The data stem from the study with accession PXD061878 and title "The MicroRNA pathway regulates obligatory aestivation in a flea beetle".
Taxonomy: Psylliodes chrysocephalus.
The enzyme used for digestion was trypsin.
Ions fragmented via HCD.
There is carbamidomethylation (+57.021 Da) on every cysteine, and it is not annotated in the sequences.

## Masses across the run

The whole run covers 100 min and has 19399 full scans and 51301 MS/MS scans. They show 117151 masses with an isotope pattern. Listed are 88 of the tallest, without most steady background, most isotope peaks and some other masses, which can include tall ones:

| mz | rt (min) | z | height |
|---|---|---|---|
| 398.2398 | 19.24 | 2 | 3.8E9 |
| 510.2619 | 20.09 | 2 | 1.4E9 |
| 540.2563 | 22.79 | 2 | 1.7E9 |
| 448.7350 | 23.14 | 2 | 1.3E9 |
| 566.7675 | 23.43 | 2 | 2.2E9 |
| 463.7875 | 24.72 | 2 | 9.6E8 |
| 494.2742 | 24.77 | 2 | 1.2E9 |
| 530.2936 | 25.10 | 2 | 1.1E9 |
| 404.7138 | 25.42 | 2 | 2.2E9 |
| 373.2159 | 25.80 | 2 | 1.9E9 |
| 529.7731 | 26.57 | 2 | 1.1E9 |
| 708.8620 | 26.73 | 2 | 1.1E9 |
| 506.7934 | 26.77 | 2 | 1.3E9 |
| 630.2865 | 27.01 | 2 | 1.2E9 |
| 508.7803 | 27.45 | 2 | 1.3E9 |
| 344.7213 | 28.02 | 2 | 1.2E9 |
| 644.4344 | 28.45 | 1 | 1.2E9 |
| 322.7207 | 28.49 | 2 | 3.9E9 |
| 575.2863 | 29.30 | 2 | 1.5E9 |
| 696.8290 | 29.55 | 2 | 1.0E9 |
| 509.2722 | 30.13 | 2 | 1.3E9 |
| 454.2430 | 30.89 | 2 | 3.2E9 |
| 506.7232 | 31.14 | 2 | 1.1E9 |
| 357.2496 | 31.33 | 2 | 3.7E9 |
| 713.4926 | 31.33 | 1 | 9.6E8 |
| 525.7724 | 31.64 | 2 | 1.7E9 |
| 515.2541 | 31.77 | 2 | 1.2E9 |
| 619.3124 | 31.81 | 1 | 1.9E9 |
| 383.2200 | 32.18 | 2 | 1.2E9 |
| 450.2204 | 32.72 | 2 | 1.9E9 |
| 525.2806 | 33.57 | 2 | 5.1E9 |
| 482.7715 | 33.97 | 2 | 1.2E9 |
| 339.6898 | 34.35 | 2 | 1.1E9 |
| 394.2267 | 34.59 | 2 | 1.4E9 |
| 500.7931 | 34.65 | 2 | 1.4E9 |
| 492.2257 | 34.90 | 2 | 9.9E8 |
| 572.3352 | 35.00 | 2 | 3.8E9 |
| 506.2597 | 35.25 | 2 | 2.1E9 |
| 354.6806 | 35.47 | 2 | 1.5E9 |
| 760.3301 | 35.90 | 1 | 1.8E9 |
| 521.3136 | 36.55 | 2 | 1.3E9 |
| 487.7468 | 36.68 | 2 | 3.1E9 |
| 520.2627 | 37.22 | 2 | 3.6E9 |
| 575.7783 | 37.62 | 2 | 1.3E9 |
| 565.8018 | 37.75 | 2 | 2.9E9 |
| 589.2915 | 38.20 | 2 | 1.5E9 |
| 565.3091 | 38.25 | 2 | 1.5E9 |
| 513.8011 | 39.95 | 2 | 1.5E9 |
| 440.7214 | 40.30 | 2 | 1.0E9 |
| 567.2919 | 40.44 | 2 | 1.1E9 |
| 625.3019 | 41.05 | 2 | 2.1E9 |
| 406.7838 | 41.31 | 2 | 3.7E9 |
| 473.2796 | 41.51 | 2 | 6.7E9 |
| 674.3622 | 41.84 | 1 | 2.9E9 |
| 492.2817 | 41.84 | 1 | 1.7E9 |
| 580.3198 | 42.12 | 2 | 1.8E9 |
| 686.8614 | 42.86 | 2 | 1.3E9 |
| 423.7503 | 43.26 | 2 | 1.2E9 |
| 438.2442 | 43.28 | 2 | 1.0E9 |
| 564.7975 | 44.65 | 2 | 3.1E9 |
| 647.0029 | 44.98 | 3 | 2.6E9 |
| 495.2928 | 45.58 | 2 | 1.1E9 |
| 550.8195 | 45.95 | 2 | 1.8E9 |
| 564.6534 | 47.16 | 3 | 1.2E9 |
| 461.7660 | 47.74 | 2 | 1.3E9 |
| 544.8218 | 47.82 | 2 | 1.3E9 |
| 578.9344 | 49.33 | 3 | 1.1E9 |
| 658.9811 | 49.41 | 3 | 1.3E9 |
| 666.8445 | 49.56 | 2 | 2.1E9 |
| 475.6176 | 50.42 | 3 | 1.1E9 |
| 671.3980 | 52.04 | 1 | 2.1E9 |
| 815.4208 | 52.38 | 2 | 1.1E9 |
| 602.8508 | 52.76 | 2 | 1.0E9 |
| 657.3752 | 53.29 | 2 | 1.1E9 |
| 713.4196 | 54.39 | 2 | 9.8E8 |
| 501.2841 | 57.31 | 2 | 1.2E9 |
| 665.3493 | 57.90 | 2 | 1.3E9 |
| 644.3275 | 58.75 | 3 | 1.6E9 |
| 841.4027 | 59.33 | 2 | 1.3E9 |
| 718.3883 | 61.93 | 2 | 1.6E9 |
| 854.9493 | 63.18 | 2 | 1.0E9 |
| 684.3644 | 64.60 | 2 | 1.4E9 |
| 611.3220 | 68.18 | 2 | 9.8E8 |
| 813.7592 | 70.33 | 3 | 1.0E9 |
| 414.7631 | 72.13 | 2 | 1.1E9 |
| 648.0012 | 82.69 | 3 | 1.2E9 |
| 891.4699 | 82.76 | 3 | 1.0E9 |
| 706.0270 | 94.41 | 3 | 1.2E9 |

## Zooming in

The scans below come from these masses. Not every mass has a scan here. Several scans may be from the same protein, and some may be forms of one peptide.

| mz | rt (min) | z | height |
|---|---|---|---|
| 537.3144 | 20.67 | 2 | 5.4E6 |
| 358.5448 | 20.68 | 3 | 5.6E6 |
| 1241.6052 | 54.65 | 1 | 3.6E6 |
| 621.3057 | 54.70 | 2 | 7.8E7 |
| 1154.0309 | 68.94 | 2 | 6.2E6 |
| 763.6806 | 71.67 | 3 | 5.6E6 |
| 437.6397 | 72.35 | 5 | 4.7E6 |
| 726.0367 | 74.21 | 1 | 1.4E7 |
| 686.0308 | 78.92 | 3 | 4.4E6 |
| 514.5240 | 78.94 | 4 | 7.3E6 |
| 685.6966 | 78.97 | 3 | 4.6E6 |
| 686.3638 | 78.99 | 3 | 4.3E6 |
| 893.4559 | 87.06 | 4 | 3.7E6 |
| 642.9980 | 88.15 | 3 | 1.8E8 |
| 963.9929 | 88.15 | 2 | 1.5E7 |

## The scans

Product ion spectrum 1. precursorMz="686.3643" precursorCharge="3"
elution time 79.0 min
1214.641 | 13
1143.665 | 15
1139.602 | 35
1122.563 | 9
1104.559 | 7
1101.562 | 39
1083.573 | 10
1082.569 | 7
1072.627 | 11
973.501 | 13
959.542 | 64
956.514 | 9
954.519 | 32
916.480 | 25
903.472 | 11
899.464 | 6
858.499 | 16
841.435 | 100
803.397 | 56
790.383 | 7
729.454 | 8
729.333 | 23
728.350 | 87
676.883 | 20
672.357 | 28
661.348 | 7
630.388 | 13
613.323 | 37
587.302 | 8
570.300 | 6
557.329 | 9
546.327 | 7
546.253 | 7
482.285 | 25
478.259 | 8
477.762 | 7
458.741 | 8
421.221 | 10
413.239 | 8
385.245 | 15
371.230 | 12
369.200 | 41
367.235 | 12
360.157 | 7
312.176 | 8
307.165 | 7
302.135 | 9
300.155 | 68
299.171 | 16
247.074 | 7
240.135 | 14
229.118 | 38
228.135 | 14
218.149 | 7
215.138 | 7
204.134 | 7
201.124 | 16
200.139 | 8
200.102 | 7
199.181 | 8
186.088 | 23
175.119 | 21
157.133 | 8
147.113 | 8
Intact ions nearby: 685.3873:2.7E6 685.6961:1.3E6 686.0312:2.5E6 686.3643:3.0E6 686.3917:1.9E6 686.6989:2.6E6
Best hit: KEISVDMIGQILDMLGHR picked at isotope +2 - very high, 99%
From: EF-hand domain-containing protein (PSYICH_LOCUS10773, A0A9P0D503)
Explained peaks: 175.119 y1; 312.176 y2; 369.200 y3; 482.285 y4; 613.323 y5; 307.165 y5^2; 728.350 y6; 841.435 y7; 421.221 y7^2; 954.519 y8; 477.762 y8^2; 1082.569 y9; 1139.602 y10; 570.300 y10^2; 899.464 y16^2; 371.230 b3; 557.329 b5; 672.357 b6; 803.397 b7; 916.480 b8; 458.741 b8^2; 973.501 b9; 1101.562 b10; 1214.641 b11; 1122.563 y10-NH3; 240.135 b2-H2O; 186.088 internal-GQ; 201.124 internal-IS; 229.118 internal-LD; 247.074 internal-DM; 299.171 internal-IGQ; 302.135 internal-SVD; 360.157 internal-DMI; 478.259 y8^2+i; 1083.573 y9+i

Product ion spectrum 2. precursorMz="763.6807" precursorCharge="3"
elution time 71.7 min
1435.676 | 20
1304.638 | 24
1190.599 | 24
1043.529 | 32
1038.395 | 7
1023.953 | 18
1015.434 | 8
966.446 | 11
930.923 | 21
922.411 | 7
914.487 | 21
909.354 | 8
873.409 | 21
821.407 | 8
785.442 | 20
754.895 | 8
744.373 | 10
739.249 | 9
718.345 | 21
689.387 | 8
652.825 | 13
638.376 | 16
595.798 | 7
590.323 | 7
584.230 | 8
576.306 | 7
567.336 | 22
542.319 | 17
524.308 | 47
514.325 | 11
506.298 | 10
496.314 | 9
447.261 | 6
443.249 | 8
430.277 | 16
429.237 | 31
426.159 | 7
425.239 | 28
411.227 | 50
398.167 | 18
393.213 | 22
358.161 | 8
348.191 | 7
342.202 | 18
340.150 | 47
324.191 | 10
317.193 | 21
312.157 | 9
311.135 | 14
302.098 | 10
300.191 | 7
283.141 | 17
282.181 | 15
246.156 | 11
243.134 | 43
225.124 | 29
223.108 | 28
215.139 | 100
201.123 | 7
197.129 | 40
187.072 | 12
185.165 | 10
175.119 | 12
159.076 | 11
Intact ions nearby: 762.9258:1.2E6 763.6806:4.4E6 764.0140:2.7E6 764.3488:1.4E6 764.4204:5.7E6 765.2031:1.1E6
Best hit: EIDADGN(-17.03)GVMNFEEFAHLAAR - moderate, 70%
From: EF-hand domain-containing protein (PSYICH_LOCUS10773, A0A9P0D503), if the peptide is right
Explained peaks: 175.119 y1; 246.156 y2; 317.193 y3; 430.277 y4; 567.336 y5; 638.376 y6; 785.442 y7; 914.487 y8; 1043.529 y9; 1190.599 y10; 595.798 y10^2; 1304.638 y11; 652.825 y11^2; 1435.676 y12; 718.345 y12^2; 873.409 y16^2; 930.923 y17^2; 966.446 y18^2; 1023.953 y19^2; 243.134 b2; 358.161 b3; 922.411 y17-NH3^2; 1015.434 y19-NH3^2; 225.124 b2-H2O; 340.150 b3-H2O; 215.139 a2; 159.076 internal-DA-CO; 187.072 internal-DA; 302.098 internal-DAD; 311.135 internal-GN(-17.03)GV

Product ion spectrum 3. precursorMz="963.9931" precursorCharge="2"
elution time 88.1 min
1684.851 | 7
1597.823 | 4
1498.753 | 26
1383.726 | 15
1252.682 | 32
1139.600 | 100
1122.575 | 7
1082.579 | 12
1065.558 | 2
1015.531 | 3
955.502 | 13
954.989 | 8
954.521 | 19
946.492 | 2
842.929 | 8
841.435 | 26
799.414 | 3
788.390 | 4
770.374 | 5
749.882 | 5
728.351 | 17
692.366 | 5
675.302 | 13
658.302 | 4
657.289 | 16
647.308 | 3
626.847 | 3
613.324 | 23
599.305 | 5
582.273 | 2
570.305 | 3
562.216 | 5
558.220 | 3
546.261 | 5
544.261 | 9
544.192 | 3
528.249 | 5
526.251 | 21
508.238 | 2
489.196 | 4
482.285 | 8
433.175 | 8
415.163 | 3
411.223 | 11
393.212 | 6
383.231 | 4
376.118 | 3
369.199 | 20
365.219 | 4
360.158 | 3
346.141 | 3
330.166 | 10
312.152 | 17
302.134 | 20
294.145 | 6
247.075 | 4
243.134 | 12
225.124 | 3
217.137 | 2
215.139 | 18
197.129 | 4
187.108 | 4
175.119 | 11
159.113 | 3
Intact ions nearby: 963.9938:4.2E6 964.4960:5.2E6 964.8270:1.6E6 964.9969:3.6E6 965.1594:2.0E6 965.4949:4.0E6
Best hit: EISVDMIGQILDMLGHR - very high, 99%
From: EF-hand domain-containing protein (PSYICH_LOCUS10773, A0A9P0D503)
Explained peaks: 175.119 y1; 369.199 y3; 482.285 y4; 613.324 y5; 728.351 y6; 841.435 y7; 954.521 y8; 1082.579 y9; 1139.600 y10; 570.305 y10^2; 1252.682 y11; 626.847 y11^2; 1383.726 y12; 692.366 y12^2; 1498.753 y13; 749.882 y13^2; 1597.823 y14; 799.414 y14^2; 1684.851 y15; 842.929 y15^2; 243.134 b2; 330.166 b3; 544.261 b5; 675.302 b6; 788.390 b7; 1065.558 y9-NH3; 1122.575 y10-NH3; 225.124 b2-H2O; 411.223 b4-H2O; 526.251 b5-H2O; 657.289 b6-H2O; 770.374 b7-H2O; 215.139 a2; 647.308 a6; 954.989 p-H2O^2; 159.113 internal-SV-CO; 187.108 internal-SV; 247.075 internal-DM; 302.134 internal-SVD; 346.141 internal-VDM; 360.158 internal-DMI; 433.175 internal-SVDM

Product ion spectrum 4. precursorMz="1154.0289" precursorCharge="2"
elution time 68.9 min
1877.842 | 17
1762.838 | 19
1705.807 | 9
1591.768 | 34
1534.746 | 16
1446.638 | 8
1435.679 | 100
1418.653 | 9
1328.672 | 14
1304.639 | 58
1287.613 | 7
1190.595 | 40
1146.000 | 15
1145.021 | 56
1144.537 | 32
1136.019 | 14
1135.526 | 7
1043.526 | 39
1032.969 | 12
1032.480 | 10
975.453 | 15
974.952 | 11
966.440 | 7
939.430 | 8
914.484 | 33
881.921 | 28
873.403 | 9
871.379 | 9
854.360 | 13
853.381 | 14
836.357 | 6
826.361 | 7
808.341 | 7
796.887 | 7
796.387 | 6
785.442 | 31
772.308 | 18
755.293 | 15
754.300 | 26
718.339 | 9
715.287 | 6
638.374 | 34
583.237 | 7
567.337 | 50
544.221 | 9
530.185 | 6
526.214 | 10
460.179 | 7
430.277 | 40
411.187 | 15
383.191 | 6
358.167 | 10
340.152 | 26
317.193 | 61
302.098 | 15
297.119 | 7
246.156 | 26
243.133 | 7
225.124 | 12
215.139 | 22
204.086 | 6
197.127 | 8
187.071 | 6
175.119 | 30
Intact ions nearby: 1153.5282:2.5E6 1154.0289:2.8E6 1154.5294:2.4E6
Best hit: EIDADGNGVMNFEEFAHLAAR picked at isotope +1 - very high, 99%
From: EF-hand domain-containing protein (PSYICH_LOCUS10773, A0A9P0D503)
Explained peaks: 175.119 y1; 246.156 y2; 317.193 y3; 430.277 y4; 567.337 y5; 638.374 y6; 785.442 y7; 914.484 y8; 1043.526 y9; 1190.595 y10; 1304.639 y11; 1435.679 y12; 718.339 y12^2; 1534.746 y13; 1591.768 y14; 796.387 y14^2; 1705.807 y15; 1762.838 y16; 881.921 y16^2; 939.430 y17^2; 974.952 y18^2; 243.133 b2; 544.221 b5; 715.287 b7; 772.308 b8; 871.379 b9; 1287.613 y11-NH3; 1418.653 y12-NH3; 873.403 y16-NH3^2; 966.440 y18-NH3^2; 225.124 b2-H2O; 340.152 b3-H2O; 411.187 b4-H2O; 526.214 b5-H2O; 583.237 b6-H2O; 754.300 b8-H2O; 854.360 b9-NH3; 215.139 a2; 1145.021 p-NH3^2; 187.071 internal-DA; 302.098 internal-DAD; 796.887 y14^2+i; 975.453 y18^2+i

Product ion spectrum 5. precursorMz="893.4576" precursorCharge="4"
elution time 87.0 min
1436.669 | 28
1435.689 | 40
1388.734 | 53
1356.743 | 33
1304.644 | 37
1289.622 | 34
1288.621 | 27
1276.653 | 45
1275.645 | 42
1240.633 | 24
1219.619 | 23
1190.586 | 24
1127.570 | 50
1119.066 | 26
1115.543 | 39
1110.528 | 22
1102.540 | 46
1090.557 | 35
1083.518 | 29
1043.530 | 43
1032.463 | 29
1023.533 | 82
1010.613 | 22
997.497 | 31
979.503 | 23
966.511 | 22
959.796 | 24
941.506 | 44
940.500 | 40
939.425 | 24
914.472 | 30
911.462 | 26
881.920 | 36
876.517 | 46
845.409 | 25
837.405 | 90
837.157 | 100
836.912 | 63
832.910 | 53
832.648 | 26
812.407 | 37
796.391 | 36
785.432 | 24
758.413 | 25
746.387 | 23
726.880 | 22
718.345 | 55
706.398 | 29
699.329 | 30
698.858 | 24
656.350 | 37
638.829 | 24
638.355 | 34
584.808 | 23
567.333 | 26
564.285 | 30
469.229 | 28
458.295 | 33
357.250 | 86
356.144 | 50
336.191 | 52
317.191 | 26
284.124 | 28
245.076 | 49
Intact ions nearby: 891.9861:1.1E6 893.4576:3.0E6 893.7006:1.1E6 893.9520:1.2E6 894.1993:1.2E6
Best hit: LLPEELTEIVKEIDADGNGVMNFEEFAHLAAR - high, 90%
From: EF-hand domain-containing protein (PSYICH_LOCUS10773, A0A9P0D503)
Explained peaks: 317.191 y3; 567.333 y5; 785.432 y7; 914.472 y8; 1043.530 y9; 1190.586 y10; 1304.644 y11; 1435.689 y12; 718.345 y12^2; 796.391 y14^2; 881.920 y16^2; 939.425 y17^2; 1032.463 y19^2; 1115.543 y30^3; 836.912 y30^4; 837.157 y30^4+i; 837.405 y30^4+2i

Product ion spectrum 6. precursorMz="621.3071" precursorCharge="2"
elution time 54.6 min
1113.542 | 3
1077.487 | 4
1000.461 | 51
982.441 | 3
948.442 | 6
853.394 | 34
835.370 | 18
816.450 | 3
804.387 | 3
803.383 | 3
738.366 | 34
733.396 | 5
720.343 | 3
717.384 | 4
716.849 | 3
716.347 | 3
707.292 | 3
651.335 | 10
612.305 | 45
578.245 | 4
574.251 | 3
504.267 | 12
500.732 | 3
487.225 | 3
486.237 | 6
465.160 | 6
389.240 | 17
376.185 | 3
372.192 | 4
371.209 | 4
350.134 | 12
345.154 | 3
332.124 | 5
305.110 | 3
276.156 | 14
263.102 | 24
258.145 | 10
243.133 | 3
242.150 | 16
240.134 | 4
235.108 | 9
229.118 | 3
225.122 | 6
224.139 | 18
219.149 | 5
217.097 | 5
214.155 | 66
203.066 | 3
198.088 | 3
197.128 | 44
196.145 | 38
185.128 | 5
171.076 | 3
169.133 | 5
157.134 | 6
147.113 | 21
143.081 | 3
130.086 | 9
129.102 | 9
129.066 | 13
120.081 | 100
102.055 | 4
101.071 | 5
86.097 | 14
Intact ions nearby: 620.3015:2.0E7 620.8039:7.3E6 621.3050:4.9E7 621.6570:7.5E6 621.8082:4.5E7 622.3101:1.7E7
Best hit: QIFDSFDLEK - very high, 99%
From: EF-hand domain-containing protein (PSYICH_LOCUS10773, A0A9P0D503)
Explained peaks: 147.113 y1; 276.156 y2; 389.240 y3; 504.267 y4; 651.335 y5; 738.366 y6; 853.394 y7; 1000.461 y8; 500.732 y8^2; 1113.542 y9; 242.150 b2; 129.102 y1-H2O; 130.086 y1-NH3; 258.145 y2-H2O; 224.139 b2-H2O; 225.122 b2-NH3; 371.209 b3-H2O; 372.192 b3-NH3; 486.237 b4-H2O; 574.251 b5-NH3; 835.370 b7-H2O; 948.442 b8-H2O; 1077.487 b9-H2O; 101.071 a1; 214.155 a2; 612.305 p-H2O^2; 203.066 internal-DS; 217.097 internal-SF-H2O; 229.118 internal-DL; 235.108 internal-SF; 243.133 internal-LE; 263.102 internal-FD; 332.124 internal-FDS-H2O; 350.134 internal-FDS; 376.185 internal-IFD; 465.160 internal-DSFD; 86.097 immonium L/I; 102.055 immonium E; 120.081 immonium F

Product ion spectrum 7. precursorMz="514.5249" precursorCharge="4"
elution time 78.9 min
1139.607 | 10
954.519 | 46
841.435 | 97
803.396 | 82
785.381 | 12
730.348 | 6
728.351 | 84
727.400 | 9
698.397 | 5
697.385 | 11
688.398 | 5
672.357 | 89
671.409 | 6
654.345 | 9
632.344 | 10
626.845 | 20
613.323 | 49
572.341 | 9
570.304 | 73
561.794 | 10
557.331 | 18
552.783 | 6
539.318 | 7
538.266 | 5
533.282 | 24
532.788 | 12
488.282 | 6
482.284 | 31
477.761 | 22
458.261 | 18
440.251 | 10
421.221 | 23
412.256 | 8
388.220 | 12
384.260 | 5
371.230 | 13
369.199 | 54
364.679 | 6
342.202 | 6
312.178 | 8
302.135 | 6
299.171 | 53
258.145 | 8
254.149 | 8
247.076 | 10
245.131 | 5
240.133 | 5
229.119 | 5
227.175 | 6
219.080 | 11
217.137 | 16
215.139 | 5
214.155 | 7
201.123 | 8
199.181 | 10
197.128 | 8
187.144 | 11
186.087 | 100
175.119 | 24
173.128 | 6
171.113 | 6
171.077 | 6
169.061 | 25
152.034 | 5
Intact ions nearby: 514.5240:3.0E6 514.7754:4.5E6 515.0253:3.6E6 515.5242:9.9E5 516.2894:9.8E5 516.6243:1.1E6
Against scan 3, this peptide measures about 128.10 Da heavier. Shared peaks include scan 3's y4, y5, y6, y7, y8, y10, y10^2 and y11^2. Shifted by that mass: that scan's b2 to 371.230 (b3 here), b3 to 458.261 (b4 here), b5 to 672.357 (b6 here), b6 to 803.396 (b7 here).
Best hit: KEISVDMIGQILDMLGHR - very high, 99%
From: EF-hand domain-containing protein (PSYICH_LOCUS10773, A0A9P0D503)
Explained peaks: 175.119 y1; 312.178 y2; 369.199 y3; 482.284 y4; 613.323 y5; 728.351 y6; 364.679 y6^2; 841.435 y7; 421.221 y7^2; 954.519 y8; 477.761 y8^2; 1139.607 y10; 570.304 y10^2; 626.845 y11^2; 533.282 y14^3; 258.145 b2; 371.230 b3; 458.261 b4; 557.331 b5; 672.357 b6; 803.396 b7; 532.788 y9-H2O^2; 561.794 y10-NH3^2; 240.133 b2-H2O; 440.251 b4-H2O; 539.318 b5-H2O; 654.345 b6-H2O; 785.381 b7-H2O; 171.113 internal-IG; 173.128 internal-IS-CO; 186.087 internal-GQ; 199.181 internal-IL-CO; 201.123 internal-IS; 217.137 internal-MI-CO; 219.080 internal-DM-CO; 227.175 internal-IL; 229.119 internal-LD; 245.131 internal-MI; 247.076 internal-DM; 299.171 internal-IGQ; 302.135 internal-SVD; 342.202 internal-ILD; 412.256 internal-IGQI

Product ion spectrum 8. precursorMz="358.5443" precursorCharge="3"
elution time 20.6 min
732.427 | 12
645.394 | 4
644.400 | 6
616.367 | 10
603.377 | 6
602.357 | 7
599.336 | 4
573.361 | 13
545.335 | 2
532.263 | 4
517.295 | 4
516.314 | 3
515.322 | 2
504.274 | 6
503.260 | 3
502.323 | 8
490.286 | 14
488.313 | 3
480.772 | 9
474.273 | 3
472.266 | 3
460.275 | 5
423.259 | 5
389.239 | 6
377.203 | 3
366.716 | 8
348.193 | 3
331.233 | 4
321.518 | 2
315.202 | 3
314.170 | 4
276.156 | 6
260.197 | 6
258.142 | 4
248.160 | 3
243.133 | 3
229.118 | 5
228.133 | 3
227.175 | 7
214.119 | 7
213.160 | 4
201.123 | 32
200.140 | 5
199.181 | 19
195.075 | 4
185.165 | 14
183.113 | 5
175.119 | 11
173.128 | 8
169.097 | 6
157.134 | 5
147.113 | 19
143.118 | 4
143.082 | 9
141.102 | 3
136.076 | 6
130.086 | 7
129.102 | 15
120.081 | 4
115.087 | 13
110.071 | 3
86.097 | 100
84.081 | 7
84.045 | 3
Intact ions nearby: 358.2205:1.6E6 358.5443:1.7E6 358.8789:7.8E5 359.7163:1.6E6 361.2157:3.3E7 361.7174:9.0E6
Best hit: LDISKEQLK - very high, 99%
From: EF-hand domain-containing protein (PSYICH_LOCUS10773, A0A9P0D503)
Explained peaks: 147.113 y1; 260.197 y2; 517.295 y4; 645.394 y5; 732.427 y6; 366.716 y6^2; 423.259 y7^2; 480.772 y8^2; 229.118 b2; 129.102 y1-H2O; 130.086 y1-NH3; 201.123 a2; 84.045 immonium E-H2O; 84.081 immonium K-NH3; 86.097 immonium L/I

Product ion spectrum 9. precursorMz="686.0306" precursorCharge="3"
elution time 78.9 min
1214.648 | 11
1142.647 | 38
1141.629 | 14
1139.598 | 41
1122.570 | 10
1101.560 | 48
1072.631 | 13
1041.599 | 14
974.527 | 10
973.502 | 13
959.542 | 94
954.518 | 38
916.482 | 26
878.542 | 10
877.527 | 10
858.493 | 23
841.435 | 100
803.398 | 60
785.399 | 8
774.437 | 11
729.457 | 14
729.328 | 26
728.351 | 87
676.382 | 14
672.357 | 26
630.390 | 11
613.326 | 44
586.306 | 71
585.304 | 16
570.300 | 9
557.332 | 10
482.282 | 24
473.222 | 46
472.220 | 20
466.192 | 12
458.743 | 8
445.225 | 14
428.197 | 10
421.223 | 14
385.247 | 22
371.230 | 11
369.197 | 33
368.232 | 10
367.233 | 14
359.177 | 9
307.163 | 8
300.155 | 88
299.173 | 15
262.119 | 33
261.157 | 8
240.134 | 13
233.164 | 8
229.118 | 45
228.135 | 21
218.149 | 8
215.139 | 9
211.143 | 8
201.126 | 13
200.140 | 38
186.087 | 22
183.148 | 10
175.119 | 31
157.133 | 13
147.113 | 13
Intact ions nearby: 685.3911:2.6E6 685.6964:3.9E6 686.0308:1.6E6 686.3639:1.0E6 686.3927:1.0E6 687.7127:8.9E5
Best hit: KEISVDMIGQILDMLGHR picked at isotope +1 - very high, 99%
From: EF-hand domain-containing protein (PSYICH_LOCUS10773, A0A9P0D503)
Explained peaks: 175.119 y1; 369.197 y3; 482.282 y4; 613.326 y5; 307.163 y5^2; 728.351 y6; 841.435 y7; 421.223 y7^2; 954.518 y8; 1139.598 y10; 570.300 y10^2; 371.230 b3; 557.332 b5; 672.357 b6; 803.398 b7; 916.482 b8; 458.743 b8^2; 973.502 b9; 1101.560 b10; 1214.648 b11; 1122.570 y10-NH3; 240.134 b2-H2O; 186.087 internal-GQ; 229.118 internal-LD; 299.173 internal-IGQ

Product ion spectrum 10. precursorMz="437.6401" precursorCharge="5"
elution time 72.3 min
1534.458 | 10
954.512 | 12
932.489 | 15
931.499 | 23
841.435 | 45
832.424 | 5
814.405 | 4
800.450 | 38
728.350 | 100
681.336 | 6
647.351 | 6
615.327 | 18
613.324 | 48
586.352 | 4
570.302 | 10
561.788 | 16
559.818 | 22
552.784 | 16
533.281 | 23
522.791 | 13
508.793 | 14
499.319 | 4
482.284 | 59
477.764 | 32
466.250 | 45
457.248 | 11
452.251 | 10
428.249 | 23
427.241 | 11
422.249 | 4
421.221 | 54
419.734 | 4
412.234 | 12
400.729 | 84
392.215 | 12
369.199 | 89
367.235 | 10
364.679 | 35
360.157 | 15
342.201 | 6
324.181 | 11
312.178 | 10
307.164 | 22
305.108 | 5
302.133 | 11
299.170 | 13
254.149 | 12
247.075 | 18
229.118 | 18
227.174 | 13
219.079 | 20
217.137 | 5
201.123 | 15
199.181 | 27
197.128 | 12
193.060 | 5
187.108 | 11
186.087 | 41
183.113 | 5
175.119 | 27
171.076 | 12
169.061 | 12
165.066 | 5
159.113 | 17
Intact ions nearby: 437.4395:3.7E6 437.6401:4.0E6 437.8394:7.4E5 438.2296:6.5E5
Best hit: KKEISVDMIGQILDMLGHR picked at isotope +1 - very high, 99%
From: EF-hand domain-containing protein (PSYICH_LOCUS10773, A0A9P0D503)
Explained peaks: 175.119 y1; 312.178 y2; 369.199 y3; 482.284 y4; 613.324 y5; 307.164 y5^2; 728.350 y6; 364.679 y6^2; 841.435 y7; 421.221 y7^2; 954.512 y8; 477.764 y8^2; 570.302 y10^2; 533.281 y14^3; 499.319 b4; 586.352 b5; 800.450 b7; 400.729 b7^2; 931.499 b8; 466.250 b8^2; 522.791 b9^2; 615.327 b11^2; 561.788 y10-NH3^2; 392.215 b7-NH3^2; 457.248 b8-H2O^2; 159.113 internal-SV-CO; 183.113 internal-IS-H2O; 186.087 internal-GQ; 187.108 internal-SV; 199.181 internal-IL-CO; 201.123 internal-IS; 219.079 internal-DM-CO; 227.174 internal-IL; 229.118 internal-LD; 247.075 internal-DM; 299.170 internal-IGQ; 302.133 internal-SVD; 342.201 internal-ILD; 360.157 internal-DMI

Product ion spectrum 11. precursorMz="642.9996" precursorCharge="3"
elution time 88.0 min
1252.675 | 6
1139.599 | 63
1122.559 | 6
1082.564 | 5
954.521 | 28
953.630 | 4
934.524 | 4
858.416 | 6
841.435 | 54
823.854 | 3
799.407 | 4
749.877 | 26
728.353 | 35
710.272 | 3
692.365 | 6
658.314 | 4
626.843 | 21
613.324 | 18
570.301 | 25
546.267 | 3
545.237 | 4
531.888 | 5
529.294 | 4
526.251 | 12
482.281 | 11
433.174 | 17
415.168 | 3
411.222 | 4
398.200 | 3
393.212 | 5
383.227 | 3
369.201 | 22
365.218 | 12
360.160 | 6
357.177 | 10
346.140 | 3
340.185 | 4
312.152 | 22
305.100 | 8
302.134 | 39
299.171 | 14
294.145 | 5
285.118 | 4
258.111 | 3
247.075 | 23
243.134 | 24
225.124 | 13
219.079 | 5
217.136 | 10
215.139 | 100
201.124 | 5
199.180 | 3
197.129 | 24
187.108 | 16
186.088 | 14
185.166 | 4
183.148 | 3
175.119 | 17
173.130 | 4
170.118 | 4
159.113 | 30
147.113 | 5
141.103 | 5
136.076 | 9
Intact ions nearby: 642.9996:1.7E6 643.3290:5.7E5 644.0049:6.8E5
Same neutral mass as scan 3, in a different charge state and at about the same time. Recurring here: that scan's y9, y10, y10^2, y11, y11^2, y12^2, y13^2 and y14^2.
Best hit: EISVDMIGQILDMLGHR - very high, 99%
From: EF-hand domain-containing protein (PSYICH_LOCUS10773, A0A9P0D503)
Explained peaks: 175.119 y1; 369.201 y3; 482.281 y4; 613.324 y5; 728.353 y6; 841.435 y7; 954.521 y8; 1082.564 y9; 1139.599 y10; 570.301 y10^2; 1252.675 y11; 626.843 y11^2; 692.365 y12^2; 749.877 y13^2; 799.407 y14^2; 243.134 b2; 1122.559 y10-NH3; 225.124 b2-H2O; 312.152 b3-H2O; 411.222 b4-H2O; 526.251 b5-H2O; 215.139 a2; 159.113 internal-SV-CO; 173.130 internal-IS-CO; 186.088 internal-GQ; 187.108 internal-SV; 201.124 internal-IS; 219.079 internal-DM-CO; 247.075 internal-DM; 299.171 internal-IGQ; 302.134 internal-SVD; 346.140 internal-VDM; 360.160 internal-DMI; 433.174 internal-SVDM

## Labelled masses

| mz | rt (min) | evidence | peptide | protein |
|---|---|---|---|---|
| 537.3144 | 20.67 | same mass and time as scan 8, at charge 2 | LDISKEQLK | EF-hand domain-containing protein (A0A9P0D503) |
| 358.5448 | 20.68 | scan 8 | LDISKEQLK | EF-hand domain-containing protein (A0A9P0D503) |
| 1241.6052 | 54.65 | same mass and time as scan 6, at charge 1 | QIFDSFDLEK | EF-hand domain-containing protein (A0A9P0D503) |
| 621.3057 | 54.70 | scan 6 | QIFDSFDLEK | EF-hand domain-containing protein (A0A9P0D503) |
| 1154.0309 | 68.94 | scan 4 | EIDADGNGVMNFEEFAHLAAR picked at isotope +1 | EF-hand domain-containing protein (A0A9P0D503) |
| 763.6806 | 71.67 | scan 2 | EIDADGN(-17.03)GVMNFEEFAHLAAR (uncertain) | EF-hand domain-containing protein (A0A9P0D503), if the peptide is right |
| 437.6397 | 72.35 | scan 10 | KKEISVDMIGQILDMLGHR picked at isotope +1 | EF-hand domain-containing protein (A0A9P0D503) |
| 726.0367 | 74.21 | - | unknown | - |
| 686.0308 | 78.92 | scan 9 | KEISVDMIGQILDMLGHR picked at isotope +1 | EF-hand domain-containing protein (A0A9P0D503) |
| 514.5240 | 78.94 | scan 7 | KEISVDMIGQILDMLGHR | EF-hand domain-containing protein (A0A9P0D503) |
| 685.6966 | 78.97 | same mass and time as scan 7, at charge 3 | KEISVDMIGQILDMLGHR | EF-hand domain-containing protein (A0A9P0D503) |
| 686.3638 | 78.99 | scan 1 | KEISVDMIGQILDMLGHR picked at isotope +2 | EF-hand domain-containing protein (A0A9P0D503) |
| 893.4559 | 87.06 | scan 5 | LLPEELTEIVKEIDADGNGVMNFEEFAHLAAR | EF-hand domain-containing protein (A0A9P0D503) |
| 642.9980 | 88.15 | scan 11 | EISVDMIGQILDMLGHR | EF-hand domain-containing protein (A0A9P0D503) |
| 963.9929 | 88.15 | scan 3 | EISVDMIGQILDMLGHR | EF-hand domain-containing protein (A0A9P0D503) |

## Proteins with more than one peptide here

- Scans 1, 3, 4, 5, 6, 7, 8, 9, 10 and 11: 7 peptides of EF-hand domain-containing protein (PSYICH_LOCUS10773, A0A9P0D503). These scans cover residues 17-25 and 29-89 of its 167 residues. Scan 2 may belong here too.